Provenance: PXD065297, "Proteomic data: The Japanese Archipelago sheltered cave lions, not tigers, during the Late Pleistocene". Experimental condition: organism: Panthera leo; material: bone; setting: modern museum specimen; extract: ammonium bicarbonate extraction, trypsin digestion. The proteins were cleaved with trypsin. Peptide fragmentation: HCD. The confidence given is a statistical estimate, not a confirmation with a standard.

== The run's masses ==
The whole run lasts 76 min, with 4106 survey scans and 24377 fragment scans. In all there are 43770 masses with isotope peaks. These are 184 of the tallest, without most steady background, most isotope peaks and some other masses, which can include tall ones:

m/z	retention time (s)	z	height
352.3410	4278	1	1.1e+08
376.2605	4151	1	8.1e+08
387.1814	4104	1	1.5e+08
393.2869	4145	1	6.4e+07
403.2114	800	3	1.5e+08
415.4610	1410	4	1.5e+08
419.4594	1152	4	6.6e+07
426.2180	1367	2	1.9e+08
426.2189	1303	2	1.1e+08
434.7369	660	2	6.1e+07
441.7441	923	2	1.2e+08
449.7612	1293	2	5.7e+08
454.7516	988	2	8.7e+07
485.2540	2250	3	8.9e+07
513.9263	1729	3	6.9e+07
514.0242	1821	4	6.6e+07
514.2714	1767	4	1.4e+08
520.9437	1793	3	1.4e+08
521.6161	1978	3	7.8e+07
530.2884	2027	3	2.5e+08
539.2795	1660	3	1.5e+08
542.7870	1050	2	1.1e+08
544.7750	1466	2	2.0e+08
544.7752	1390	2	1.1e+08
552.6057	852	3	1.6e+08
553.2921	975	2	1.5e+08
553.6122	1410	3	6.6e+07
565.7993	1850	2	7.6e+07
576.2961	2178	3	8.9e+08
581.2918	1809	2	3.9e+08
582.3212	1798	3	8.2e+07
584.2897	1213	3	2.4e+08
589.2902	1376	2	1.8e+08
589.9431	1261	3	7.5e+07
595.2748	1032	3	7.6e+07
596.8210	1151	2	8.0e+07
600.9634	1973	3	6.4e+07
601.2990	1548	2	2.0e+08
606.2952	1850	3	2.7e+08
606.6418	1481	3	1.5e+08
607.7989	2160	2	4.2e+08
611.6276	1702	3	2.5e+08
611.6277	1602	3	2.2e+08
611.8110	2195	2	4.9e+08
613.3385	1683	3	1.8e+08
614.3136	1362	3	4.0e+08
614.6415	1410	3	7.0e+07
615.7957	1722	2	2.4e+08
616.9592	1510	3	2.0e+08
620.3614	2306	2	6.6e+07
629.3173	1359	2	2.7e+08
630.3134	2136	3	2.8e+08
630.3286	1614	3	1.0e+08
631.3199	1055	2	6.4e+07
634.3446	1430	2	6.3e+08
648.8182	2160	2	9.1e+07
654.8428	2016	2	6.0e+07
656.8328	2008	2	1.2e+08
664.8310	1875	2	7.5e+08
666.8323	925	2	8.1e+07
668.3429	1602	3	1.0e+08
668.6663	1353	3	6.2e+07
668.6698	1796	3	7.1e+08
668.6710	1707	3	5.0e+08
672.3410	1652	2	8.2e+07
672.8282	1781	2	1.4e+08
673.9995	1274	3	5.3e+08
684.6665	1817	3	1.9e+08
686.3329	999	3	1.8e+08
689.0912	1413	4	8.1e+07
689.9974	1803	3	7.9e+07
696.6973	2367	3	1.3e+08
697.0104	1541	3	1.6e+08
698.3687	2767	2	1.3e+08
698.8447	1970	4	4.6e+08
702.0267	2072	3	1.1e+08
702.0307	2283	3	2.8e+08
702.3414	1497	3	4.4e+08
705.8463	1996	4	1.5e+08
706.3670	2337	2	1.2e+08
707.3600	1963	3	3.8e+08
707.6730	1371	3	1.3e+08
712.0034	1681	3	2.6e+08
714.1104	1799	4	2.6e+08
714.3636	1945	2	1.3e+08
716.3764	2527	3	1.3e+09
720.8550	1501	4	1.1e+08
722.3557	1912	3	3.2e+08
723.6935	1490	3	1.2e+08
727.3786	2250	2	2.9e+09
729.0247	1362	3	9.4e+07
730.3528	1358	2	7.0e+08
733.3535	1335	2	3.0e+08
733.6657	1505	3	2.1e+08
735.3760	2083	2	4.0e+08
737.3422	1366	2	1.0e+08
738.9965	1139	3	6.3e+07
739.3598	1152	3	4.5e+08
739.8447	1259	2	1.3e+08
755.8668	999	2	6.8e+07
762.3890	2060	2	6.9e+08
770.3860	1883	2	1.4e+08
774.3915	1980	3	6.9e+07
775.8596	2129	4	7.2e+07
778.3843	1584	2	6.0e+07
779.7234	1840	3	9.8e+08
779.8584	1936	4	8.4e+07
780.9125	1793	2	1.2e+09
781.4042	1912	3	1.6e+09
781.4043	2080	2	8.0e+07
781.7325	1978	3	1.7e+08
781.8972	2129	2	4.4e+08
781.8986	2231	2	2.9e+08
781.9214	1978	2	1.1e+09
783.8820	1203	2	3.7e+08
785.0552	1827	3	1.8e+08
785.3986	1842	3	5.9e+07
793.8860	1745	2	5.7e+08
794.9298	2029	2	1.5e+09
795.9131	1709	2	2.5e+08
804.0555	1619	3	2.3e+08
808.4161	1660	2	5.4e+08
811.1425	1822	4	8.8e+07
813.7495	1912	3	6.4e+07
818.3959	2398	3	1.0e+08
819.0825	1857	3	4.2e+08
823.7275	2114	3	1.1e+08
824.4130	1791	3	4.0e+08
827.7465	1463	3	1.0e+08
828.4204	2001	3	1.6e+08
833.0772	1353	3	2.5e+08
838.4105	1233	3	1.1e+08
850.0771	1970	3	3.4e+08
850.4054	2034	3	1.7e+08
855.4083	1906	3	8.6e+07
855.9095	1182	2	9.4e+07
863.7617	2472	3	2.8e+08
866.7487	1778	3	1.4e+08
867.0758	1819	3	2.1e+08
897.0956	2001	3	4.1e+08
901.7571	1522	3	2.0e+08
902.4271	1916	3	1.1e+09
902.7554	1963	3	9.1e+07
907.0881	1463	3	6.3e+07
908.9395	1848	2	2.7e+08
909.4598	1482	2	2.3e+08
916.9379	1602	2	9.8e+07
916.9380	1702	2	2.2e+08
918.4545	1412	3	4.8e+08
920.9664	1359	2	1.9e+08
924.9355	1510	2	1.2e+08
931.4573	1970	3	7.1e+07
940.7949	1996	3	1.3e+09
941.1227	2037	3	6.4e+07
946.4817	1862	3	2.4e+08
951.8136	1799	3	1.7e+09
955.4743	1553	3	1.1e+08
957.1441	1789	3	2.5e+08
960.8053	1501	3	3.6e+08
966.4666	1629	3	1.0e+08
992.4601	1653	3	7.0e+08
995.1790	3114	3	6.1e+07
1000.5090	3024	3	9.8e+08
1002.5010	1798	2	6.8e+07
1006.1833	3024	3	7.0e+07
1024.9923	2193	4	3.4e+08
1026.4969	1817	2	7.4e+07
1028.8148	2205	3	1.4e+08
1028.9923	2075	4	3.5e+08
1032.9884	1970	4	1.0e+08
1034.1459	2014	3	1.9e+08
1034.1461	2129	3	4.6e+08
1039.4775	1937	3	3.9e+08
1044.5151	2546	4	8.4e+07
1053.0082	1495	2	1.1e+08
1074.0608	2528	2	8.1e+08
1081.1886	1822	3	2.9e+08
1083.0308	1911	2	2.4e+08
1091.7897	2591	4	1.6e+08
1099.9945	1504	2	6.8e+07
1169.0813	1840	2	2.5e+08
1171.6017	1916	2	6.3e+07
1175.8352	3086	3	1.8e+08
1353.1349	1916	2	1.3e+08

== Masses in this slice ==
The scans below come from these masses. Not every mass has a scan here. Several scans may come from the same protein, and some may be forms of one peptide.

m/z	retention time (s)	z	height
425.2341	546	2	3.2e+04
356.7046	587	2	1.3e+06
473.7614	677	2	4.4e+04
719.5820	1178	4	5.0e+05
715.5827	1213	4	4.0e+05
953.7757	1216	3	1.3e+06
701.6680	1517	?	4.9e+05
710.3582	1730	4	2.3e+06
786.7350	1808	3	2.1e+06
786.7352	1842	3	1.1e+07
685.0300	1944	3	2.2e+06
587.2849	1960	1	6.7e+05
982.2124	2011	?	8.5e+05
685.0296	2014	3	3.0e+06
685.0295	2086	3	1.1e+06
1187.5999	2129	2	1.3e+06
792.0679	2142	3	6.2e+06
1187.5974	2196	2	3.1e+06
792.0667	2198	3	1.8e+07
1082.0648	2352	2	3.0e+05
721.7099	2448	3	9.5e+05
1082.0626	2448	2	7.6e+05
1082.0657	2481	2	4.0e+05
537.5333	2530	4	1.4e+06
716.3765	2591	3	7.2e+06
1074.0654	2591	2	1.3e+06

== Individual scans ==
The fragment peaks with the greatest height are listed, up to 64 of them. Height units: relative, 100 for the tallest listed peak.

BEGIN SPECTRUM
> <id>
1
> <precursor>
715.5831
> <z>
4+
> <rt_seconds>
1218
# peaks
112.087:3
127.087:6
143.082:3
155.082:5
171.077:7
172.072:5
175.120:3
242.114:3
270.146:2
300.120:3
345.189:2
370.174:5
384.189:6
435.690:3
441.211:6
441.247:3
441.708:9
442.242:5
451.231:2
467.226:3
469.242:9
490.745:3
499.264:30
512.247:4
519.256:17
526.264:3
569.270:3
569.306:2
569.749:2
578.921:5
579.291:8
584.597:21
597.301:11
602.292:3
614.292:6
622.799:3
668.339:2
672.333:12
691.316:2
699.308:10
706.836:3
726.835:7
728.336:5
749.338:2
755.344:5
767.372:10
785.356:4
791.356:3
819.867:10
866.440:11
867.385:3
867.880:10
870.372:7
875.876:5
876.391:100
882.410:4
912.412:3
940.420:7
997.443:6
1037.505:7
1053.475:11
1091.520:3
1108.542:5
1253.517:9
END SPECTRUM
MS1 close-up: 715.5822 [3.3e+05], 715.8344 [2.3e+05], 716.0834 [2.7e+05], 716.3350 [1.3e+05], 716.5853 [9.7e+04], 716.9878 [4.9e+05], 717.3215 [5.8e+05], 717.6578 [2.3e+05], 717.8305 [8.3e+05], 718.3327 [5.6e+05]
Proposed peptide: GPSGAVGAP(ox)GVNGAP(ox)GEAGRDGNPGNDGPP(ox)GR (0.70); else something else (0.30)
Protein: Collagen type I alpha 2 chain (COL1A2, A0A8C8XMR9, Panthera leo), if the peptide is right
Assignments: y18++ 876.391 | y5+ 499.264 | y18+++ 584.597 | b8+ 597.301 | y11+ 1053.475 | b11+ 866.440 | y18-NH3++ 867.880 | y17++ 819.867 | b10+ 767.372 | b6+ 469.242 | y9++ 441.708 | b8-H2O+ 579.291 | y15++ 726.835 | int(P(ox)G) 171.077 | b13+ 1037.505 | y20++ 940.420 | int(P(ox)GVN) 384.189 | y21++ 997.443 | int(P(ox)GVNG) 441.211 | a2+ 127.087 | y6+ 614.292 | b5+ 370.174 | y7+ 728.336 | b2+ 155.082 | y4+ 442.242 | int(NG) 172.072 | b14+ 1108.542 | int(P(ox)GVNGA) 512.247 | y9+ 882.410 | y8+ 785.356 | b3+ 242.114 | y16++ 791.356 | y18-H2O++ 867.385 | a6+ 441.247 | b14-NH3+ 1091.520 | y1+ 175.120 | int(P(ox)G-CO) 143.082 | b7+ 526.264 | int(P(ox)GE) 300.120 | immonium R-NH3 112.087 | int(P(ox)GV) 270.146 | b6-H2O+ 451.231 | y14++ 691.316 | y3+ 345.189 | a8+ 569.306

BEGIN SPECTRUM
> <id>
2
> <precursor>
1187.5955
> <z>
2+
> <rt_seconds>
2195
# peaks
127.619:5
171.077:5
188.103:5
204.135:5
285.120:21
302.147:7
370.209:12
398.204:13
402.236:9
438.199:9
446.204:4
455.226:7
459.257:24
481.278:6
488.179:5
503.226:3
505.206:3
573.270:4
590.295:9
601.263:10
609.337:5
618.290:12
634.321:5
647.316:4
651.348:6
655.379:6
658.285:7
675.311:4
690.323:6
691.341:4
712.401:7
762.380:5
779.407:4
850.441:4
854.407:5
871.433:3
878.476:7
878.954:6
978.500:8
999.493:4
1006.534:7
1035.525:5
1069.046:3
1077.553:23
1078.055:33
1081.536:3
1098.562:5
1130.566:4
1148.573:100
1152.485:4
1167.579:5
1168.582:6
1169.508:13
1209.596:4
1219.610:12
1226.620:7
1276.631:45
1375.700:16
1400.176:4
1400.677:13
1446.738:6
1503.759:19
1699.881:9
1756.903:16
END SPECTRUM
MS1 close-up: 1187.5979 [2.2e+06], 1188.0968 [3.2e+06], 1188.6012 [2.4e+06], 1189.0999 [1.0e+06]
Proposed peptide: no peptide assigned

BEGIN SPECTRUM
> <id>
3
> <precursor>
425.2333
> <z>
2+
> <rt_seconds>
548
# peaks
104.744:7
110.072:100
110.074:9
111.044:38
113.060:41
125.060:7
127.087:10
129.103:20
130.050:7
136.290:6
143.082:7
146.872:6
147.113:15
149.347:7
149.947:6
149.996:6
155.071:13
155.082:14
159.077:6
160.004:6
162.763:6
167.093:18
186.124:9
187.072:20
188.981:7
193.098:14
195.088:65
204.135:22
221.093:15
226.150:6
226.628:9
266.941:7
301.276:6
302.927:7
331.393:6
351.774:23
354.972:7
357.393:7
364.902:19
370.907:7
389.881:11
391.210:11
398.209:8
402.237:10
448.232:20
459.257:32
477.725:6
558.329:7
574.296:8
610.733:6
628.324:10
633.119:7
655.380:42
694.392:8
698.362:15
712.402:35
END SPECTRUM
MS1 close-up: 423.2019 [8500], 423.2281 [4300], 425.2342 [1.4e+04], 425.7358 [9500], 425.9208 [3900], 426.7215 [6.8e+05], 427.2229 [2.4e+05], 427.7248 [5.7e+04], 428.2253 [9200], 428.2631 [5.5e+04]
Proposed peptide: HGPVGPTGK (0.99)
Protein: Collagen type I alpha 2 chain (COL1A2, A0A8C8XMR9, Panthera leo)
Assignments: immonium H 110.072 | b2+ 195.088 | y7+ 655.380 | y8+ 712.402 | y5+ 459.257 | y2+ 204.135 | y1-H2O+ 129.103 | b5+ 448.232 | a2+ 167.093 | y1+ 147.113 | int(GP) 155.082 | b4+ 391.210 | b7-H2O+ 628.324 | int(GP-CO) 127.087 | y4+ 402.237 | y2-H2O+ 186.124 | y8-H2O+ 694.392 | y6+ 558.329 | int(TG) 159.077

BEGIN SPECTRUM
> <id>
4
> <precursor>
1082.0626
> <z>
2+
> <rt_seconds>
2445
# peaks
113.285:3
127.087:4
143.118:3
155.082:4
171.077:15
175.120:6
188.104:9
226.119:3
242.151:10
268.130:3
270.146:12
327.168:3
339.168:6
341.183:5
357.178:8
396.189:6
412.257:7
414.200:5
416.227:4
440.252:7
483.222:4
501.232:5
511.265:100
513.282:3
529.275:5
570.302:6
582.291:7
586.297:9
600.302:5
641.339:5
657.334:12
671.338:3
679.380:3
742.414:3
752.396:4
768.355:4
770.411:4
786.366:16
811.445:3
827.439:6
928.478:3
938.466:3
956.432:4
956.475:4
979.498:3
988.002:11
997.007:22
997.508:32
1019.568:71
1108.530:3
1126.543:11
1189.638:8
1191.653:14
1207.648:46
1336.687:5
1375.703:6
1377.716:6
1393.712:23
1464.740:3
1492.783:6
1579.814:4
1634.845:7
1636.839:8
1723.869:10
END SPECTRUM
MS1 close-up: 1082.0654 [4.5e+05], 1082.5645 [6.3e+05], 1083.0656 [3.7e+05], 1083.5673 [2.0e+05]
Proposed peptide: GLP(ox)GVSGSVGEP(ox)GP(ox)LGIAGPP(ox)GAR (0.55); else GLP(ox)GVSGSVGEP(ox)GPLGIAGP(ox)P(ox)GAR (0.20); else something else (0.25)
Protein: Collagen type I alpha 2 chain (COL1A2, A0A8C8XMR9, Panthera leo), if the peptide is right
Assignments (first sequence): y13+ 1207.648 | y22++ iso1 997.508 | y15+ 1393.712 | y22++ 997.007 | int(P(ox)GV) 270.146 | b13+ 1126.543 | y22-H2O++ 988.002 | y19+ 1723.869 | int(GIA) 242.151 | y18+ 1636.839 | int(P(ox)GVS) 357.178 | b5+ 440.252 | a5+ 412.257 | y6+ 570.302 | y1+ 175.120 | y16+ 1492.783 | y15-H2O+ 1375.703 | int(AGPP(ox)) 339.168 | y14+ 1336.687 | y7+ 641.339 | int(P(ox)GVSG) 414.200 | int(P(ox)GVSGS) 501.232 | b4+ 341.183 | b11+ 956.475 | b9+ 770.411 | y17+ 1579.814 | b9-H2O+ 752.396 | y4+ 416.227 | b11-H2O+ 938.466 | b8+ 671.338 | y5+ 513.282 | a11+ 928.478 | b13-H2O+ 1108.530 | a9+ 742.414 | int(GPP(ox)) 268.130 | a2+ 143.118 | int(AGP) 226.119 | y9+ 811.445

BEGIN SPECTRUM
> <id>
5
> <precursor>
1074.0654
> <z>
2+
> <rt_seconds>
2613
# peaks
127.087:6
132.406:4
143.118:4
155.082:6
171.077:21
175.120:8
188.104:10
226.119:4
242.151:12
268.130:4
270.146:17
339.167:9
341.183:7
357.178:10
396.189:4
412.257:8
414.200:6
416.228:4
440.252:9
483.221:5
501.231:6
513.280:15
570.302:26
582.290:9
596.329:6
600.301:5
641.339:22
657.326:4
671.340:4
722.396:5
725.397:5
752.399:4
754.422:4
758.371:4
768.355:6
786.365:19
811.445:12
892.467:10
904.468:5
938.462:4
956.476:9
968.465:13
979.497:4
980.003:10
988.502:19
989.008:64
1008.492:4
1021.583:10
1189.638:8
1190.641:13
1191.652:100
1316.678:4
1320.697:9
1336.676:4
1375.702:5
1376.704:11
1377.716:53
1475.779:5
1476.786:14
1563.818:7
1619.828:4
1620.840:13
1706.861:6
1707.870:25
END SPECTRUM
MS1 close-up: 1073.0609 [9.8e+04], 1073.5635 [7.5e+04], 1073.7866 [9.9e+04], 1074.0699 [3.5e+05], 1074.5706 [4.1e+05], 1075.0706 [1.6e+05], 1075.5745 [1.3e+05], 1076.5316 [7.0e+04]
Proposed peptide: GLP(ox)GVSGSVGEP(ox)GPLGIAGPP(ox)GAR (0.70); else something else (0.30)
Protein: Collagen type I alpha 2 chain (COL1A2, A0A8C8XMR9, Panthera leo), if the peptide is right
Assignments: y13+ 1191.652 | y22++ 989.008 | y15+ 1377.716 | y6+ 570.302 | y19+ 1707.870 | y7+ 641.339 | int(P(ox)G) 171.077 | int(P(ox)GV) 270.146 | y5+ 513.280 | y16+ 1476.786 | y18+ 1620.840 | y9+ 811.445 | int(GIA) 242.151 | int(P(ox)GVS) 357.178 | y11+ 1021.583 | y22-H2O++ 980.003 | y14+ 1320.697 | b11+ 956.476 | b5+ 440.252 | int(AGPP(ox)) 339.167 | a5+ 412.257 | y1+ 175.120 | b4+ 341.183 | y17+ 1563.818 | int(P(ox)GVSGS) 501.231 | int(GP) 155.082 | int(GP-CO) 127.087 | int(P(ox)GVSG) 414.200 | y13++ 596.329 | b16-H2O+ 1375.702 | int(P(ox)GP) 268.130 | a2+ 143.118 | b15+ 1336.676 | y4+ 416.228 | b8+ 671.340 | y8+ 754.422 | int(AGP) 226.119 | b9-H2O+ 752.399 | b11-H2O+ 938.462

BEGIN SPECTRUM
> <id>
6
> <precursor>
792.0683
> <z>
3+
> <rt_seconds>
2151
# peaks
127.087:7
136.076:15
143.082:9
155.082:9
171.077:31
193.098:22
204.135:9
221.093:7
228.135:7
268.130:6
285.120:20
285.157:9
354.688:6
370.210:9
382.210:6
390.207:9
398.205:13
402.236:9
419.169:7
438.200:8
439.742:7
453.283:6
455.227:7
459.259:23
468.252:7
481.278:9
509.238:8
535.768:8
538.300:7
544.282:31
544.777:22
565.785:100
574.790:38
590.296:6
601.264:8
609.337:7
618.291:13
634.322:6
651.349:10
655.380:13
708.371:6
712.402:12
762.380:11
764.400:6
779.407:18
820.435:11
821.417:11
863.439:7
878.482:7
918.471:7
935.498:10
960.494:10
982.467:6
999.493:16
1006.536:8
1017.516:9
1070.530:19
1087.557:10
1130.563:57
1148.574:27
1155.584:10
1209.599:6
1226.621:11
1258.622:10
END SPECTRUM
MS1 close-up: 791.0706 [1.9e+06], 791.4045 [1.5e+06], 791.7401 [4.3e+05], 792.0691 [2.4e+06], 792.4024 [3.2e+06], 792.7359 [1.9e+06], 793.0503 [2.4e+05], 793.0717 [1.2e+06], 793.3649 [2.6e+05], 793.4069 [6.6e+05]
Proposed peptide: no reliable match

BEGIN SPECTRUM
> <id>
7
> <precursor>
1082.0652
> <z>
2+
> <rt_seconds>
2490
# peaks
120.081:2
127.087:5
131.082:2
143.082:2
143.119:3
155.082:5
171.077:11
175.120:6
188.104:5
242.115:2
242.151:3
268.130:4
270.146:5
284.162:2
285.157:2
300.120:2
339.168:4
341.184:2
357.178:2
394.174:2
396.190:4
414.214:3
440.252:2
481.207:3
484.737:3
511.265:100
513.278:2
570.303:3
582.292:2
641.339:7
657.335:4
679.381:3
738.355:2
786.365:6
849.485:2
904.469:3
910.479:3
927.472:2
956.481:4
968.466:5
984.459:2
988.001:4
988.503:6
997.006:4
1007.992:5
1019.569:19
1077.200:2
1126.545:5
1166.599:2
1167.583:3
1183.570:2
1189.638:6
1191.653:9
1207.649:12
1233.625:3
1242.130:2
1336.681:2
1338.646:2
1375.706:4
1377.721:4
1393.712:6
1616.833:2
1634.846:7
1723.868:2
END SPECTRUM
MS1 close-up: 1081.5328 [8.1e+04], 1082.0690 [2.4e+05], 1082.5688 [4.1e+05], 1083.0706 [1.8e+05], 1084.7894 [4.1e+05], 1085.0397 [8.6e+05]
Proposed peptide: GLP(ox)GVSGSVGEP(ox)GP(ox)LGIAGPP(ox)GAR (0.35); else something else (0.65)
Protein: Collagen type I alpha 2 chain (COL1A2, A0A8C8XMR9, Panthera leo), if the peptide is right
Assignments: y13+ 1207.649 | y7+ 641.339 | y15+ 1393.712 | y22-H2O++ iso1 988.503 | y1+ 175.120 | b13+ 1126.545 | int(P(ox)GV) 270.146 | y22-H2O++ 988.001 | b11+ 956.481 | int(AGPP(ox)) 339.168 | int(GPP(ox)) 268.130 | y15-H2O+ 1375.706 | y22++ 997.006 | int(GIA) 242.151 | y6+ 570.303 | a2+ 143.119 | int(GEP(ox)) 300.120 | b4+ 341.184 | y19+ 1723.868 | y5+ 513.278 | y14+ 1336.681 | b3+ 284.162 | b5+ 440.252 | int(P(ox)GVS) 357.178 | int(P(ox)GA) 242.115

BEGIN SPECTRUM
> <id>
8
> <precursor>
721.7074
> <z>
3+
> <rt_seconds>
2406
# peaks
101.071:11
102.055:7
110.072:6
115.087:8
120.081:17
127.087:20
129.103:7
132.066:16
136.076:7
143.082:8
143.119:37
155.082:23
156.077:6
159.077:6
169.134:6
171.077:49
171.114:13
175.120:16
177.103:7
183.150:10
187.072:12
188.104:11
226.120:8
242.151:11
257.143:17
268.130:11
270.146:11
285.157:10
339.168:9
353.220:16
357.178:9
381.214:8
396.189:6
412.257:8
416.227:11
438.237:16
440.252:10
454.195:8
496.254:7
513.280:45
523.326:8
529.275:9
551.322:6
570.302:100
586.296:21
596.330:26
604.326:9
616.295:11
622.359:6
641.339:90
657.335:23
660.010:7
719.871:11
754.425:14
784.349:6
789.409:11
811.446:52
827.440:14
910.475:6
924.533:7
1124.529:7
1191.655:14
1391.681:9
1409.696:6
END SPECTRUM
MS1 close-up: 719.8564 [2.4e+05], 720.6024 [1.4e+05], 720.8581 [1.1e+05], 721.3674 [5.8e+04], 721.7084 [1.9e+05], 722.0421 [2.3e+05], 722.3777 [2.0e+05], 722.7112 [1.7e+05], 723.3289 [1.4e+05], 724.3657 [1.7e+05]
Proposed peptide: GLP(ox)GVSGSVGEP(ox)GP(ox)LGIAGPP(ox)GAR (0.70); else something else (0.30)
Protein: Collagen type I alpha 2 chain (COL1A2, A0A8C8XMR9, Panthera leo), if the peptide is right
Assignments: y6+ 570.302 | y7+ 641.339 | y9+ 811.446 | int(P(ox)G) 171.077 | y5+ 513.280 | a2+ 143.119 | int(GP) 155.082 | int(GP-CO) 127.087 | y5++ 257.143 | y1+ 175.120 | y8+ 754.425 | b2+ 171.114 | int(GE) 187.072 | int(GPP(ox)) 268.130 | int(GIA) 242.151 | int(P(ox)GV) 270.146 | y4+ 416.227 | b5+ 440.252 | y13++ 604.326 | int(P(ox)GVS) 357.178 | b16-H2O+ 1391.681 | int(AGPP(ox)) 339.168 | int(P(ox)G-CO) 143.082 | a5+ 412.257 | int(AGP) 226.120 | immonium E 102.055 | y10+ 924.533 | y5-NH3+ 496.254 | int(GE-CO) 159.077 | b16+ 1409.696

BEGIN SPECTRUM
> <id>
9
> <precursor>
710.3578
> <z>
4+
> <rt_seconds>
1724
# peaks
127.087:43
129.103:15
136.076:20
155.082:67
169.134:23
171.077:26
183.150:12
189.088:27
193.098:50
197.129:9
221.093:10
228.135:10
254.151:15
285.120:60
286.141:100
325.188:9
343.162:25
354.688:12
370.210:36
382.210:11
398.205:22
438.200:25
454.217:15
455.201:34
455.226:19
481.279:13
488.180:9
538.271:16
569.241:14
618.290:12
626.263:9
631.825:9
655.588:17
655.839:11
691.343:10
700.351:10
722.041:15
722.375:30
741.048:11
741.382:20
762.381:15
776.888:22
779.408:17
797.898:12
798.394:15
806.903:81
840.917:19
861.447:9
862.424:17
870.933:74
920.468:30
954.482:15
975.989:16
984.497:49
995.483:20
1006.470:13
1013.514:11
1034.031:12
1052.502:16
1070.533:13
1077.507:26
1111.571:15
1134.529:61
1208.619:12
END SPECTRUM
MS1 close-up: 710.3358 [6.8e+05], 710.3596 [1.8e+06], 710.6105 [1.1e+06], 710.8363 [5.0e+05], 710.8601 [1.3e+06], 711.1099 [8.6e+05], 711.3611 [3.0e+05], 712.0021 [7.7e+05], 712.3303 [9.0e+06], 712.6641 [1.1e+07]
Proposed peptide: not identified

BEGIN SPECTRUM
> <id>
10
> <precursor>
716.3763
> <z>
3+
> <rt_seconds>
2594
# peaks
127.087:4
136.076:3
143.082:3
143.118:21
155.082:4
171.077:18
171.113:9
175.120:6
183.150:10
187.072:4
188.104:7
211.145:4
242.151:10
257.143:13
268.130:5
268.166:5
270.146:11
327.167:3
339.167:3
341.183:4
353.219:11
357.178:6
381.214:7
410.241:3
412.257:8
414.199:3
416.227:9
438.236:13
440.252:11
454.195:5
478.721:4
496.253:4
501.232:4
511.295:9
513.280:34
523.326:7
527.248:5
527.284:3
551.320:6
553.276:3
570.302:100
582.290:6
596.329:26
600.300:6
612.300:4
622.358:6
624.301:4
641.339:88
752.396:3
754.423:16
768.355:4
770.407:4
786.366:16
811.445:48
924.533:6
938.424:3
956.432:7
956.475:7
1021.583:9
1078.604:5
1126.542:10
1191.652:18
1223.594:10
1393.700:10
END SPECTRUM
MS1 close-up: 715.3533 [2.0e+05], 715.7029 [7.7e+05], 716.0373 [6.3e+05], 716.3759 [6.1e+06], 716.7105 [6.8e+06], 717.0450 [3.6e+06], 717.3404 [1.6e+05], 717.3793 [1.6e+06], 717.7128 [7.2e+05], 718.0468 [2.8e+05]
Proposed peptide: GLP(ox)GVSGSVGEP(ox)GPLGIAGPP(ox)GAR (0.65); else something else (0.35)
Protein: Collagen type I alpha 2 chain (COL1A2, A0A8C8XMR9, Panthera leo), if the peptide is right
Assignments: y6+ 570.302 | y7+ 641.339 | y9+ 811.445 | y5+ 513.280 | y13++ 596.329 | a2+ 143.118 | int(P(ox)G) 171.077 | y13+ 1191.652 | y8+ 754.423 | int(P(ox)GPLG) 438.236 | y5++ 257.143 | b5+ 440.252 | int(P(ox)GV) 270.146 | b14+ 1223.594 | b16+ 1393.700 | int(GIA) 242.151 | b13+ 1126.542 | int(PL-CO) 183.150 | y4+ 416.227 | b2+ 171.113 | y11+ 1021.583 | y11++ 511.295 | a5+ 412.257 | b11+ 956.475 | int(P(ox)GPL) 381.214 | int(P(ox)GPLGI) 551.320 | y10+ 924.533 | int(P(ox)GVS) 357.178 | y1+ 175.120 | int(P(ox)GP) 268.130 | int(GPL) 268.166 | y12+ 1078.604 | b4+ 341.183 | b9+ 770.407 | int(GP) 155.082 | int(P(ox)GVSGS) 501.232 | int(GP-CO) 127.087 | y5-NH3+ 496.253 | int(PL) 211.145 | int(GE) 187.072 | int(AGPP(ox)) 339.167 | int(P(ox)GVSG) 414.199 | b6+ 527.284 | int(P(ox)G-CO) 143.082 | b9-H2O+ 752.396 | y6-NH3+ 553.276

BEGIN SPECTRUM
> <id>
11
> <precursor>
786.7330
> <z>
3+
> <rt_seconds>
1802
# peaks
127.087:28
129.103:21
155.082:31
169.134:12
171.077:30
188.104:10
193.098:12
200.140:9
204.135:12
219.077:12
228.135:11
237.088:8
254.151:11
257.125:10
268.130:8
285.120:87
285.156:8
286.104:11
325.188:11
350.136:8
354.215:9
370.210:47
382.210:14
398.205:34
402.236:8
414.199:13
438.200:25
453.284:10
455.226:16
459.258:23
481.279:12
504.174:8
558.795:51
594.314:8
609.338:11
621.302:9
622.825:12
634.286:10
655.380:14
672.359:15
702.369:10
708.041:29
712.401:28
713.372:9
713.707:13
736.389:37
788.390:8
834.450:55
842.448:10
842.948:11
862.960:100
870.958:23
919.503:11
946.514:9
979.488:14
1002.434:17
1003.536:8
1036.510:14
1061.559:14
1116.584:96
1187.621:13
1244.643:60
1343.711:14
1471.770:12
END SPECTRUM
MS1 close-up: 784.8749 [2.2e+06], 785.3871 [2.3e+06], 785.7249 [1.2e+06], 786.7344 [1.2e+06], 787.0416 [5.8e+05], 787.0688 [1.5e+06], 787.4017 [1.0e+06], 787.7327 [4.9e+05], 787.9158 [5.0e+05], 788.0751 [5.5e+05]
Proposed peptide: not identified

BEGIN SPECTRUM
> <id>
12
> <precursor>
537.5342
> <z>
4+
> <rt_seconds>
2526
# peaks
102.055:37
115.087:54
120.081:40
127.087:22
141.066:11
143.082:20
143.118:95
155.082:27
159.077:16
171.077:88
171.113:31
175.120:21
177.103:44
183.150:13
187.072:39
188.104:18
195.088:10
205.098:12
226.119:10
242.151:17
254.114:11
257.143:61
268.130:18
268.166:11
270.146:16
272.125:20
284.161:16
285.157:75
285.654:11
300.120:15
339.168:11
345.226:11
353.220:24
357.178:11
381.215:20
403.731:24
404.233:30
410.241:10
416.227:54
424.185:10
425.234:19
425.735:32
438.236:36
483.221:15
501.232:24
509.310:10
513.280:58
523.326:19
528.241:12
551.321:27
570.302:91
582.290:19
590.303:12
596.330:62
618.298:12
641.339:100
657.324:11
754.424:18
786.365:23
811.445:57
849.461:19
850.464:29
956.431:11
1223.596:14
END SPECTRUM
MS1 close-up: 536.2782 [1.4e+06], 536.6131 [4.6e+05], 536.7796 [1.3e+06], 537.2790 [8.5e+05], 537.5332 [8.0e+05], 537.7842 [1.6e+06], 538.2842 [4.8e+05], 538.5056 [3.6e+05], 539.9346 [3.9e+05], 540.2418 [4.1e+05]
Proposed peptide: GLP(ox)GVSGSVGEP(ox)GPLGIAGPP(ox)GAR (0.30); else something else (0.70)
Protein: Collagen type I alpha 2 chain (COL1A2, A0A8C8XMR9, Panthera leo), if the peptide is right
Assignments: y7+ 641.339 | a2+ 143.118 | y6+ 570.302 | y13++ 596.330 | y5++ 257.143 | y5+ 513.280 | y9+ 811.445 | y4+ 416.227 | immonium E 102.055 | int(P(ox)GPLG) 438.236 | b2+ 171.113 | int(P(ox)GPLGI) 551.321 | int(P(ox)GVSGS) 501.232 | y1+ 175.120 | int(P(ox)GPL) 381.215 | int(P(ox)GP) 268.130 | y8+ 754.424 | int(GIA) 242.151 | int(P(ox)GV) 270.146 | b3+ 284.161 | int(GEP(ox)) 300.120 | b14+ 1223.596 | int(GPL) 268.166 | y6++ 285.654 | int(AGPP(ox)) 339.168 | int(P(ox)GVS) 357.178 | int(PLGIAG) 509.310 | int(AGP) 226.119

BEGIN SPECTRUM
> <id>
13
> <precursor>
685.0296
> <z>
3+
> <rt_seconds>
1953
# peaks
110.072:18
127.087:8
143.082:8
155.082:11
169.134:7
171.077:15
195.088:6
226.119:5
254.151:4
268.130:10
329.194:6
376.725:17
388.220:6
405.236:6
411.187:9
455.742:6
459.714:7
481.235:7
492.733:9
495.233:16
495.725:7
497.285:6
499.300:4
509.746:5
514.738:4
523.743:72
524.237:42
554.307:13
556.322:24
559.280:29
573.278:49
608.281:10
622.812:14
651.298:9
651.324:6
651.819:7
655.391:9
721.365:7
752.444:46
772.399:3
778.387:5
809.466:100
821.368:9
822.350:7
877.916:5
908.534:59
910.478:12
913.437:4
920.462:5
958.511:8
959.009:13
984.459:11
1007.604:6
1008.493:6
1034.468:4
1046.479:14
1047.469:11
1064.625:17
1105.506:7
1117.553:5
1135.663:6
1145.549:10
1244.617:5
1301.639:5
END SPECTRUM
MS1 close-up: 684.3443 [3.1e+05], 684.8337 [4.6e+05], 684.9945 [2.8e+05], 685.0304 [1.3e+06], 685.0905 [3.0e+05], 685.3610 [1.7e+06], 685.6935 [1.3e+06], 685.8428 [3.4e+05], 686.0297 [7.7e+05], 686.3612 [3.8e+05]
Proposed peptide: HGNRGEP(ox)GPAGVVGPVGAVGPR (0.75); else something else (0.25)
Protein: Collagen type I alpha 2 chain (COL1A2, A0A8C8XMR9, Panthera leo), if the peptide is right
Assignments: y9+ 809.466 | b11++ 523.743 | y10+ 908.534 | b12++ 573.278 | y8+ 752.444 | y6+ 556.322 | immonium H 110.072 | y8++ 376.725 | y12+ 1064.625 | b10++ 495.233 | int(P(ox)G) 171.077 | b13++ 622.812 | b11+ 1046.479 | y21++ iso1 959.009 | int(GP) 155.082 | b12+ 1145.549 | int(P(ox)GP) 268.130 | b8+ 821.368 | b8++ 411.187 | y7+ 655.391 | b6+ 651.298 | int(P(ox)G-CO) 143.082 | int(GP-CO) 127.087 | y21++ 958.511 | b9++ 459.714 | y3+ 329.194 | b14++ 651.324 | y13+ 1135.663 | b2+ 195.088 | y9++ 405.236 | y11+ 1007.604 | a12+ 1117.553 | b13+ 1244.617 | int(GPA) 226.119 | b14+ 1301.639 | y5+ 499.300 | int(VGP) 254.151 | b11-H2O++ 514.738

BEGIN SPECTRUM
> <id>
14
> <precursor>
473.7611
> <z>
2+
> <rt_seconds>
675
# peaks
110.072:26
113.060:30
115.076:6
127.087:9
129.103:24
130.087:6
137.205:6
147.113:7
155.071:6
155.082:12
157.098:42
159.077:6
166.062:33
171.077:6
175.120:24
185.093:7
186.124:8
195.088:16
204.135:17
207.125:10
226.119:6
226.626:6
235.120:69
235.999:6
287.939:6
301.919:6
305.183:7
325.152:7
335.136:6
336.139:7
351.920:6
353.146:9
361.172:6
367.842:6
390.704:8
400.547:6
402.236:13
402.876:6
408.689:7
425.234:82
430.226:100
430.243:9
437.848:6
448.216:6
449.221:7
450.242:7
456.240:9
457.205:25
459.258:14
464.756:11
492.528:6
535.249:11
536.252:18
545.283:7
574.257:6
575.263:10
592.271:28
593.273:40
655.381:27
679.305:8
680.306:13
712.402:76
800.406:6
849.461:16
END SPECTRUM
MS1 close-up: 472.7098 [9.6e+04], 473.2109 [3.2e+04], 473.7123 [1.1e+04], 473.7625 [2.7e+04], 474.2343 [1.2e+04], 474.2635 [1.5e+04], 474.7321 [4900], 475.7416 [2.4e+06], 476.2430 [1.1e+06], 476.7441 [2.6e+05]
Relative to scan 3, this peptide measures about 97.06 Da heavier. Shared peaks include that scan's y1+, y2+, y4+, y5+, y7+ and y8+. Moved by the same mass: scan 3's b5+ to 545.283 (b6+ here).
Proposed peptide: PHGPVGPTGK (0.99)
Protein: Collagen type I alpha 2 chain (COL1A2, A0A8C8XMR9, Panthera leo)
Assignments: y9++ 425.234 | y8+ 712.402 | b2+ 235.120 | y7+ 655.381 | immonium H 110.072 | y1-H2O+ 129.103 | y2+ 204.135 | y9+ 849.461 | y5+ 459.258 | y4+ 402.236 | p-H2O++ 464.756 | a2+ 207.125 | y2-H2O+ 186.124 | y1+ 147.113 | y3+ 305.183 | b6+ 545.283 | y1-NH3+ 130.087 | b9+ 800.406

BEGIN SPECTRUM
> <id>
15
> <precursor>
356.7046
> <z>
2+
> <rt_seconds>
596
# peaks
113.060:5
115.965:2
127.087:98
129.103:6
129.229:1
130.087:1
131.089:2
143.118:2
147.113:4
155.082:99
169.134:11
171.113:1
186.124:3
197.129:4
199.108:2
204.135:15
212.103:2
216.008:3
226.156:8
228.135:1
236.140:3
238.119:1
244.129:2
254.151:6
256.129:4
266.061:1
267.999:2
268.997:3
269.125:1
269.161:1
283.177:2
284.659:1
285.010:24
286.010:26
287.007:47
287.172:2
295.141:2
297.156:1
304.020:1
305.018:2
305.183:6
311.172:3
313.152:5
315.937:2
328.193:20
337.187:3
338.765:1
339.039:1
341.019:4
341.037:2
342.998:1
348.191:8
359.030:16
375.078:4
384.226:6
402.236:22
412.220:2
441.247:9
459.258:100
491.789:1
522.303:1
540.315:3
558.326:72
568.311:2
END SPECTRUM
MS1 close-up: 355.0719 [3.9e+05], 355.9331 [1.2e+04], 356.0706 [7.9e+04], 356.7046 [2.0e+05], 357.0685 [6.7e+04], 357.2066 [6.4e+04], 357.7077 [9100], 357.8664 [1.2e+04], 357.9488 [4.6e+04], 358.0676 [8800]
Compared with scan 3, this peptide measures about 137.06 Da lighter. The peaks in common include scan 3's y1+, y2+, y4+, y5+ and y6+. Shifted by that mass: that scan's b4+ to 254.151 (b3+ here), b5+ to 311.172 (b4+ here).
Proposed peptide: GPVGPTGK (0.99)
Protein: Collagen type I alpha 2 chain (COL1A2, A0A8C8XMR9, Panthera leo)
Assignments: y5+ 459.258 | b2+ 155.082 | a2+ 127.087 | y6+ 558.326 | y4+ 402.236 | y7++ 328.193 | y2+ 204.135 | int(PV-CO) 169.134 | y5-H2O+ 441.247 | p-NH3++ 348.191 | a3+ 226.156 | y3+ 305.183 | b3+ 254.151 | y1-H2O+ 129.103 | y4-H2O+ 384.226 | int(GPTG) 313.152 | y1+ 147.113 | int(PV) 197.129 | int(GPT) 256.129 | y6-H2O+ 540.315 | y2-H2O+ 186.124 | b3-H2O+ 236.140 | b4+ 311.172 | a4+ 283.177 | y3-H2O+ 287.172 | int(PT) 199.108 | int(PT-CO) 171.113 | y1-NH3+ 130.087 | int(GPT-H2O) 238.119

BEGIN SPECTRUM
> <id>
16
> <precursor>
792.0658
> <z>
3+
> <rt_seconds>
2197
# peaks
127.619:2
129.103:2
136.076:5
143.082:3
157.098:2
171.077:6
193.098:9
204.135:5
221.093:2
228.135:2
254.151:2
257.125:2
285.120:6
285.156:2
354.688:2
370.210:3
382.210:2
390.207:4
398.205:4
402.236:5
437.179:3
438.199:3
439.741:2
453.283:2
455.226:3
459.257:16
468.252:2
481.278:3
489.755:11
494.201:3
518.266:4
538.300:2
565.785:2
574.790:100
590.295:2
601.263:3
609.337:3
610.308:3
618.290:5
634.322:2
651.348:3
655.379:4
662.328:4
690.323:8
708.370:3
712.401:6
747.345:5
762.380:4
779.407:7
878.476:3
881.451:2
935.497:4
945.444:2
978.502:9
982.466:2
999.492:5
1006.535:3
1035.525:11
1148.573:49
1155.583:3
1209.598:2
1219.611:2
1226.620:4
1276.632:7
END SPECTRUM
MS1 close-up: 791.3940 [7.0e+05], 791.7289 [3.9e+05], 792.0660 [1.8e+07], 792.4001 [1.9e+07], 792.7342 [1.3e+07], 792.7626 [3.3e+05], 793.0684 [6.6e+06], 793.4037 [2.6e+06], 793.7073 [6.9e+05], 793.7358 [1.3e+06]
Proposed peptide: none found

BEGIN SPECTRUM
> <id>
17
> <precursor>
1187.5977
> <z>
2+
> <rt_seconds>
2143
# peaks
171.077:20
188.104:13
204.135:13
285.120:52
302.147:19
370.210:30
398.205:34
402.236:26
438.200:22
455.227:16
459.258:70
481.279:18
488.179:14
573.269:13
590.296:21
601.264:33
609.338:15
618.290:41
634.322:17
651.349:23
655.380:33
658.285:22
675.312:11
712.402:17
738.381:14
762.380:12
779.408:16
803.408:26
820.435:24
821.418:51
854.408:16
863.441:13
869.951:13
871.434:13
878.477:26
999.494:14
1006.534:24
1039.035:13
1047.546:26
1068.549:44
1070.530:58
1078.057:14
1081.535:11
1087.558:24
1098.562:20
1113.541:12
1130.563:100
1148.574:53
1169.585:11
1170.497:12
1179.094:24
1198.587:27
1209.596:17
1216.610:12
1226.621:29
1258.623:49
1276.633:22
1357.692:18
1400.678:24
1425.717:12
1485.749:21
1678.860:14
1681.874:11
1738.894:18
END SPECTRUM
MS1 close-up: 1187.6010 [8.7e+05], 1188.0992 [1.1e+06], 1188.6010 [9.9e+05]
Proposed peptide: no reliable match

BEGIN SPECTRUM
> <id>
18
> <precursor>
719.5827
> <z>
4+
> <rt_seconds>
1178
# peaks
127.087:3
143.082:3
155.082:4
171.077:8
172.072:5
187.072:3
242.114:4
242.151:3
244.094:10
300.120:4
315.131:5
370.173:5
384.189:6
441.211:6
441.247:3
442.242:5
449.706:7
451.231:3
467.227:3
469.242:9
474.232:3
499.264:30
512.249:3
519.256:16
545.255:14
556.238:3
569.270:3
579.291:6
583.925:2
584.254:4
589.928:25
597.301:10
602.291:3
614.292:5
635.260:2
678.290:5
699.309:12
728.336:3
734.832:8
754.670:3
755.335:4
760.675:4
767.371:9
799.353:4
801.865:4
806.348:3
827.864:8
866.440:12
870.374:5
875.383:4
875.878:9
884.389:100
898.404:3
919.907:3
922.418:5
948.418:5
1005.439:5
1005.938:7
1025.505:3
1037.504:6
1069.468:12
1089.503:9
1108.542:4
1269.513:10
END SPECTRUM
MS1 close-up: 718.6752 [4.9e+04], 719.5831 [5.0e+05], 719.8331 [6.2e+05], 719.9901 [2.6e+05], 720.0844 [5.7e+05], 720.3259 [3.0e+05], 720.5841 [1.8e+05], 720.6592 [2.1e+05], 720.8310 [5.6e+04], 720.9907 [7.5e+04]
Proposed peptide: GPSGAVGAP(ox)GVNGAP(ox)GEAGRDGNP(ox)GNDGPP(ox)GR (0.70); else something else (0.30)
Protein: Collagen type I alpha 2 chain (COL1A2, A0A8C8XMR9, Panthera leo), if the peptide is right
Assignments: y18++ 884.389 | y5+ 499.264 | y18+++ 589.928 | y14++ 699.309 | b11+ 866.440 | y11+ 1069.468 | b8+ 597.301 | y18-NH3++ 875.878 | b10+ 767.371 | b6+ 469.242 | int(P(ox)G) 171.077 | y15++ 734.832 | y17++ 827.864 | y21++ iso1 1005.938 | y9++ 449.706 | b13+ 1037.504 | int(P(ox)GVN) 384.189 | int(P(ox)GVNG) 441.211 | b8-H2O+ 579.291 | y20++ 948.418 | b5+ 370.173 | y6+ 614.292 | int(NG) 172.072 | int(GEAG) 315.131 | y21++ 1005.439 | y4+ 442.242 | b2+ 155.082 | b14+ 1108.542 | int(P(ox)GE) 300.120 | y18-H2O++ 875.383 | b3+ 242.114 | y16++ 799.353 | int(P(ox)GVNGA) 512.249 | y9+ 898.404 | a2+ 127.087 | y19++ 919.907 | y7+ 728.336 | int(GE) 187.072 | int(P(ox)G-CO) 143.082 | a6+ 441.247 | b6-H2O+ 451.231

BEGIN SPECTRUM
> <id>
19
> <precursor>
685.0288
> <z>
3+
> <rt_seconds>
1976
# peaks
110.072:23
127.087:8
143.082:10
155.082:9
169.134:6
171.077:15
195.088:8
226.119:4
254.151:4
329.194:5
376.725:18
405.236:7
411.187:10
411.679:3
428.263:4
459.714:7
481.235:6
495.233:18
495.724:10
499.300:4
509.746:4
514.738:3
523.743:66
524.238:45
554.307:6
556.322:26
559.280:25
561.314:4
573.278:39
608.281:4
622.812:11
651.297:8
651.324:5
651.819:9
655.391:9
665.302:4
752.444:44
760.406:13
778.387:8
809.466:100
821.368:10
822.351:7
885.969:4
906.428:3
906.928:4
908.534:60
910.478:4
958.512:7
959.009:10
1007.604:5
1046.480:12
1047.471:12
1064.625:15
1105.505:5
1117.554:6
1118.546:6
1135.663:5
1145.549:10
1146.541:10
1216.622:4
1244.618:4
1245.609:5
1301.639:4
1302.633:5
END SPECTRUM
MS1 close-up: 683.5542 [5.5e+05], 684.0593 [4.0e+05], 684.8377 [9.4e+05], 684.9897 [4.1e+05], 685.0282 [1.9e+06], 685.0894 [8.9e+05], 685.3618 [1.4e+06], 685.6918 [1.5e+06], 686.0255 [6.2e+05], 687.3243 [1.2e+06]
Proposed peptide: HGNRGEP(ox)GPAGVVGPVGAVGPR (0.75); else something else (0.25)
Protein: Collagen type I alpha 2 chain (COL1A2, A0A8C8XMR9, Panthera leo), if the peptide is right
Assignments: y9+ 809.466 | b11++ 523.743 | y10+ 908.534 | y8+ 752.444 | b12++ 573.278 | y6+ 556.322 | immonium H 110.072 | b10++ 495.233 | y8++ 376.725 | int(P(ox)G) 171.077 | y12+ 1064.625 | b11+ 1046.480 | b13++ 622.812 | y21++ iso1 959.009 | b8+ 821.368 | b12+ 1145.549 | b8++ 411.187 | int(P(ox)G-CO) 143.082 | int(GP) 155.082 | y7+ 655.391 | int(GP-CO) 127.087 | b2+ 195.088 | b6+ 651.297 | b9++ 459.714 | y21++ 958.512 | y9++ 405.236 | a12+ 1117.554 | b14++ 651.324 | y11+ 1007.604 | y3+ 329.194 | y13+ 1135.663 | b14+ iso1 1302.633 | b13+ 1244.618 | y4+ 428.263 | int(GPA) 226.119 | y5+ 499.300 | b14+ 1301.639 | int(VGP) 254.151 | a13+ 1216.622 | b11-H2O++ 514.738

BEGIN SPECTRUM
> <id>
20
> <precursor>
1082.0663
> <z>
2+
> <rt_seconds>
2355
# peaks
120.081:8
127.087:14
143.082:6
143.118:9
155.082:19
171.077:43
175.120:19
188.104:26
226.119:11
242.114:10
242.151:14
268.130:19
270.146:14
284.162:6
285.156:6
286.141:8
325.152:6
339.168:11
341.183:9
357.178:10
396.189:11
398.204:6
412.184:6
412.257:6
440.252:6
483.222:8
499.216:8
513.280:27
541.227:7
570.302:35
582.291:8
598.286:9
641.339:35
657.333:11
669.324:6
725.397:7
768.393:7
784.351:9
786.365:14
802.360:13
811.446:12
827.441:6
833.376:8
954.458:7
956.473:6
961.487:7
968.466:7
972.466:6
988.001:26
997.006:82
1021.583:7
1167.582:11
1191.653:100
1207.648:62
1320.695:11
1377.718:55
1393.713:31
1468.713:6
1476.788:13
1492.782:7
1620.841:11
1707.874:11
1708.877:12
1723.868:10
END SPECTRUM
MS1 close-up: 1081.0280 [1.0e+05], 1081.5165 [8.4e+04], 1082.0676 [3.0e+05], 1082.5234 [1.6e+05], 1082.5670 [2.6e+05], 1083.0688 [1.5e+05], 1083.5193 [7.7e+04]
Proposed peptide: GLP(ox)GVSGSVGEP(ox)GP(ox)LGIAGPP(ox)GAR (0.70); else something else (0.30)
Protein: Collagen type I alpha 2 chain (COL1A2, A0A8C8XMR9, Panthera leo), if the peptide is right
Assignments: y22++ 997.006 | y13+ 1207.648 | y7+ 641.339 | y6+ 570.302 | y15+ 1393.713 | y5+ 513.280 | y22-H2O++ 988.001 | y1+ 175.120 | int(GPP(ox)) 268.130 | int(GIA) 242.151 | int(P(ox)GV) 270.146 | y9+ 811.446 | int(AGPP(ox)) 339.168 | int(AGP) 226.119 | y19+ 1723.868 | int(P(ox)GA) 242.114 | int(P(ox)GVS) 357.178 | b4+ 341.183 | a2+ 143.118 | int(VGE) 286.141 | y16+ 1492.782 | b3+ 284.162 | int(GPP(ox)G) 325.152 | b11+ 956.473 | b5+ 440.252 | a5+ 412.257

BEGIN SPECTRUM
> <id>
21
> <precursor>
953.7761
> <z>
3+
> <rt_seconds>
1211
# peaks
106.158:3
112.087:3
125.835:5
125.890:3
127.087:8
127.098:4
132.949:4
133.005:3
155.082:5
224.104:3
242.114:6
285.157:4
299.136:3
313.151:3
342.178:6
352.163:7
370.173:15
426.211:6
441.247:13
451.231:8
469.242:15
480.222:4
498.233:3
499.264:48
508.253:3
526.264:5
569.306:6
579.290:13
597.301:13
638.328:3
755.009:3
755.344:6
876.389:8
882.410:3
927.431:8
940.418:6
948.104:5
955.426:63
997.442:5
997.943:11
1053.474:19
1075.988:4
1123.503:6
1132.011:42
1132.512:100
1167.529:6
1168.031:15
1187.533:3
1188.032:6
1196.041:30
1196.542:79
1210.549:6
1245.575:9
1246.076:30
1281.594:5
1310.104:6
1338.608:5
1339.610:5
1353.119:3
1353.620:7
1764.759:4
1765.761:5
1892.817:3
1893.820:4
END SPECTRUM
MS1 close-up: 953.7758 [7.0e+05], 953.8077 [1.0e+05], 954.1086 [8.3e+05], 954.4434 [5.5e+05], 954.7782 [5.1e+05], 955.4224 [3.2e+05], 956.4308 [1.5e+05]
Proposed peptide: GPSGAVGAP(ox)GVNGAP(ox)GEAGRDGNPGNDGPP(ox)GR (0.35); else something else (0.65)
Protein: Collagen type I alpha 2 chain (COL1A2, A0A8C8XMR9, Panthera leo), if the peptide is right
Assignments: y24++ iso1 1132.512 | y26++ iso1 1196.542 | y5+ 499.264 | y24++ 1132.011 | y26++ 1196.041 | y11+ 1053.474 | b6+ 469.242 | b5+ 370.173 | y25++ iso1 1168.031 | b8-H2O+ 579.290 | a6+ 441.247 | b8+ 597.301 | y21++ iso1 997.943 | y27++ 1245.575 | b6-H2O+ 451.231 | a2+ 127.087 | y18++ 876.389 | y30++ iso1 1353.620 | b5-H2O+ 352.163 | b3+ 242.114 | y20++ 940.418 | a8+ 569.306 | y25++ 1167.529 | a5+ 342.178 | y26-NH3++ iso1 1188.032 | y21++ 997.442 | b2+ 155.082 | b7+ 526.264 | p-NH3+++ 948.104 | int(GAVG) 285.157 | b3-H2O+ 224.104 | b4+ 299.136 | int(PSGA) 313.151 | y9+ 882.410 | y26-NH3++ 1187.533 | b7-H2O+ 508.253 | y30++ 1353.119 | immonium R-NH3 112.087

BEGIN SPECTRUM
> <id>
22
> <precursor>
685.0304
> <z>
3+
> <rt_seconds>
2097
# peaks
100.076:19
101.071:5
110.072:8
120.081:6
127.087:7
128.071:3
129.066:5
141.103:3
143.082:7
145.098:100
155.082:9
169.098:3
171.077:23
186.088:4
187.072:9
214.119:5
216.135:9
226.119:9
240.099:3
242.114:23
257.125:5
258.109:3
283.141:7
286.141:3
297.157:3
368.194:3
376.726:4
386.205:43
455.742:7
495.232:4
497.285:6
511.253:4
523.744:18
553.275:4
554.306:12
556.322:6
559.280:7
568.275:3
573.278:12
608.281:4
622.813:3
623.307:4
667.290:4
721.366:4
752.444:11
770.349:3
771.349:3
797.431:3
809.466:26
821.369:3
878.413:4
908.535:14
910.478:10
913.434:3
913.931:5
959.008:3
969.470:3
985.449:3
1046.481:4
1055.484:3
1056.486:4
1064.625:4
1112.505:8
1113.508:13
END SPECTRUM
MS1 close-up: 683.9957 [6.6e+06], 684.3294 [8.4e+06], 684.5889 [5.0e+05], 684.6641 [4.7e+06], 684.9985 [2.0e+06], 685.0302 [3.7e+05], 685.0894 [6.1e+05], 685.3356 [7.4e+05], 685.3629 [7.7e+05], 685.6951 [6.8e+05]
Proposed peptide: HGNRGEP(ox)GPAGVVGPVGAVGPR (0.35); else something else (0.65)
Protein: Collagen type I alpha 2 chain (COL1A2, A0A8C8XMR9, Panthera leo), if the peptide is right
Assignments: y9+ 809.466 | b11++ 523.744 | y10+ 908.535 | b12++ 573.278 | y8+ 752.444 | int(GPA) 226.119 | immonium H 110.072 | int(GPAG) 283.141 | y6+ 556.322 | y8++ 376.726 | y12+ 1064.625 | b10++ 495.232 | b11+ 1046.481 | b13++ 622.813 | b8+ 821.369

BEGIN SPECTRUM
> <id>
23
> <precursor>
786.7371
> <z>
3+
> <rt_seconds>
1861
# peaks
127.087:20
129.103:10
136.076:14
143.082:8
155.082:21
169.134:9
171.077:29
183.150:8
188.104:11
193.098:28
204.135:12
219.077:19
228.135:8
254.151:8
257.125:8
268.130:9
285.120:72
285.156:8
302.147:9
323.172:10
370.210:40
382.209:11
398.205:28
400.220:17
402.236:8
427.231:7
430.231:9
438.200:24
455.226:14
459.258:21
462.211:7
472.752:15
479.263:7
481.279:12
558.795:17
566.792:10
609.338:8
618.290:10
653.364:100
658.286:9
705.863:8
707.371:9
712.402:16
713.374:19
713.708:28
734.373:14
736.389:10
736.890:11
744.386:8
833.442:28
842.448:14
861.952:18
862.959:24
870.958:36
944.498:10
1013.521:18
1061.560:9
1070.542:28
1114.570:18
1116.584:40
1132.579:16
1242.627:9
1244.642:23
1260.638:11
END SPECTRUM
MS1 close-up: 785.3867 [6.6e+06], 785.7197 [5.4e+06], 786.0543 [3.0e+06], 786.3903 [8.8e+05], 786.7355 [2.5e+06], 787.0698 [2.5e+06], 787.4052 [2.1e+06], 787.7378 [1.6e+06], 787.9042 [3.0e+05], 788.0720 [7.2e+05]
Proposed peptide: GYP(ox)GNIGPVGAVGAP(ox)GP(ox)HGPVGPTGK (0.25); else GYP(ox)GNIGP(ox)VGAVGAP(ox)GPHGPVGPTGK (0.05); else something else (0.70)
Protein: Collagen type I alpha 2 chain (COL1A2, A0A8C8XMR9, Panthera leo), if the peptide is right
Assignments (first sequence): int(P(ox)GN) 285.120 | y20++ 870.958 | a2+ 193.098 | y19-H2O++ 833.442 | y24+++ iso1 713.708 | int(P(ox)GNI) 398.205 | y5+ 459.258 | y24+++ 713.374 | y20-H2O++ 861.952 | y12-H2O+ 1114.570 | y12+ 1132.579 | y8+ 712.402 | y10-H2O++ 472.752 | int(P(ox)GNIG) 455.226 | immonium Y 136.076 | y19++ 842.448 | int(PVGAVG) 481.279 | y2+ 204.135 | y14+ 1260.638 | int(NIGP) 382.209 | y10-H2O+ 944.498 | b6+ 618.290 | y1-H2O+ 129.103 | y12++ 566.792 | y14-H2O+ 1242.627 | b7-NH3+ 658.286 | int(VGA) 228.135 | y4+ 402.236 | y17++ 744.386 | int(GPV) 254.151 | int(GNI) 285.156

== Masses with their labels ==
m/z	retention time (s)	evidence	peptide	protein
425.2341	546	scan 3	HGPVGPTGK	COL1A2
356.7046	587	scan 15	GPVGPTGK	COL1A2
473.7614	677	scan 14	PHGPVGPTGK	COL1A2
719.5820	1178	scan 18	GPSGAVGAP(ox)GVNGAP(ox)GEAGRDGNP(ox)GNDGPP(ox)GR (uncertain)	COL1A2, if the peptide is right
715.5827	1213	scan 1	GPSGAVGAP(ox)GVNGAP(ox)GEAGRDGNPGNDGPP(ox)GR (uncertain)	COL1A2, if the peptide is right
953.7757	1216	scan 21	GPSGAVGAP(ox)GVNGAP(ox)GEAGRDGNPGNDGPP(ox)GR (only a guess)	COL1A2, if the peptide is right
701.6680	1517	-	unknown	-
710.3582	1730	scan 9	unknown	-
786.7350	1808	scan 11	unknown	-
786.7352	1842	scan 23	GYP(ox)GNIGPVGAVGAP(ox)GP(ox)HGPVGPTGK (only a guess)	COL1A2, if the peptide is right
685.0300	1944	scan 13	HGNRGEP(ox)GPAGVVGPVGAVGPR (uncertain)	COL1A2, if the peptide is right
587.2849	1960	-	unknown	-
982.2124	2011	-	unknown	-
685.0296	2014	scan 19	HGNRGEP(ox)GPAGVVGPVGAVGPR (uncertain)	COL1A2, if the peptide is right
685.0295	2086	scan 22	HGNRGEP(ox)GPAGVVGPVGAVGPR (only a guess)	COL1A2, if the peptide is right
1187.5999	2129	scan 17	unknown	-
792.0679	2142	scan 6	unknown	-
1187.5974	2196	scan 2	unknown	-
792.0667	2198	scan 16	unknown	-
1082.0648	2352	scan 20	GLP(ox)GVSGSVGEP(ox)GP(ox)LGIAGPP(ox)GAR (uncertain)	COL1A2, if the peptide is right
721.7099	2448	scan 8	GLP(ox)GVSGSVGEP(ox)GP(ox)LGIAGPP(ox)GAR (uncertain)	COL1A2, if the peptide is right
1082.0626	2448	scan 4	GLP(ox)GVSGSVGEP(ox)GP(ox)LGIAGPP(ox)GAR (uncertain)	COL1A2, if the peptide is right
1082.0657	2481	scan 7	GLP(ox)GVSGSVGEP(ox)GP(ox)LGIAGPP(ox)GAR (only a guess)	COL1A2, if the peptide is right
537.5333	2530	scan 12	GLP(ox)GVSGSVGEP(ox)GPLGIAGPP(ox)GAR (only a guess)	COL1A2, if the peptide is right
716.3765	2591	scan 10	GLP(ox)GVSGSVGEP(ox)GPLGIAGPP(ox)GAR (uncertain)	COL1A2, if the peptide is right
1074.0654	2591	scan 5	GLP(ox)GVSGSVGEP(ox)GPLGIAGPP(ox)GAR (uncertain)	COL1A2, if the peptide is right

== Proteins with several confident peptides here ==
- Scans 3, 14 and 15: 3 peptides of Collagen type I alpha 2 chain (COL1A2, A0A8C8XMR9, Panthera leo). These scans cover residues 966-975 of its 1367 residues. Scans 1, 4, 5, 7, 8, 10, 12, 13, 18, 19, 20, 21, 22 and 23 may belong here too.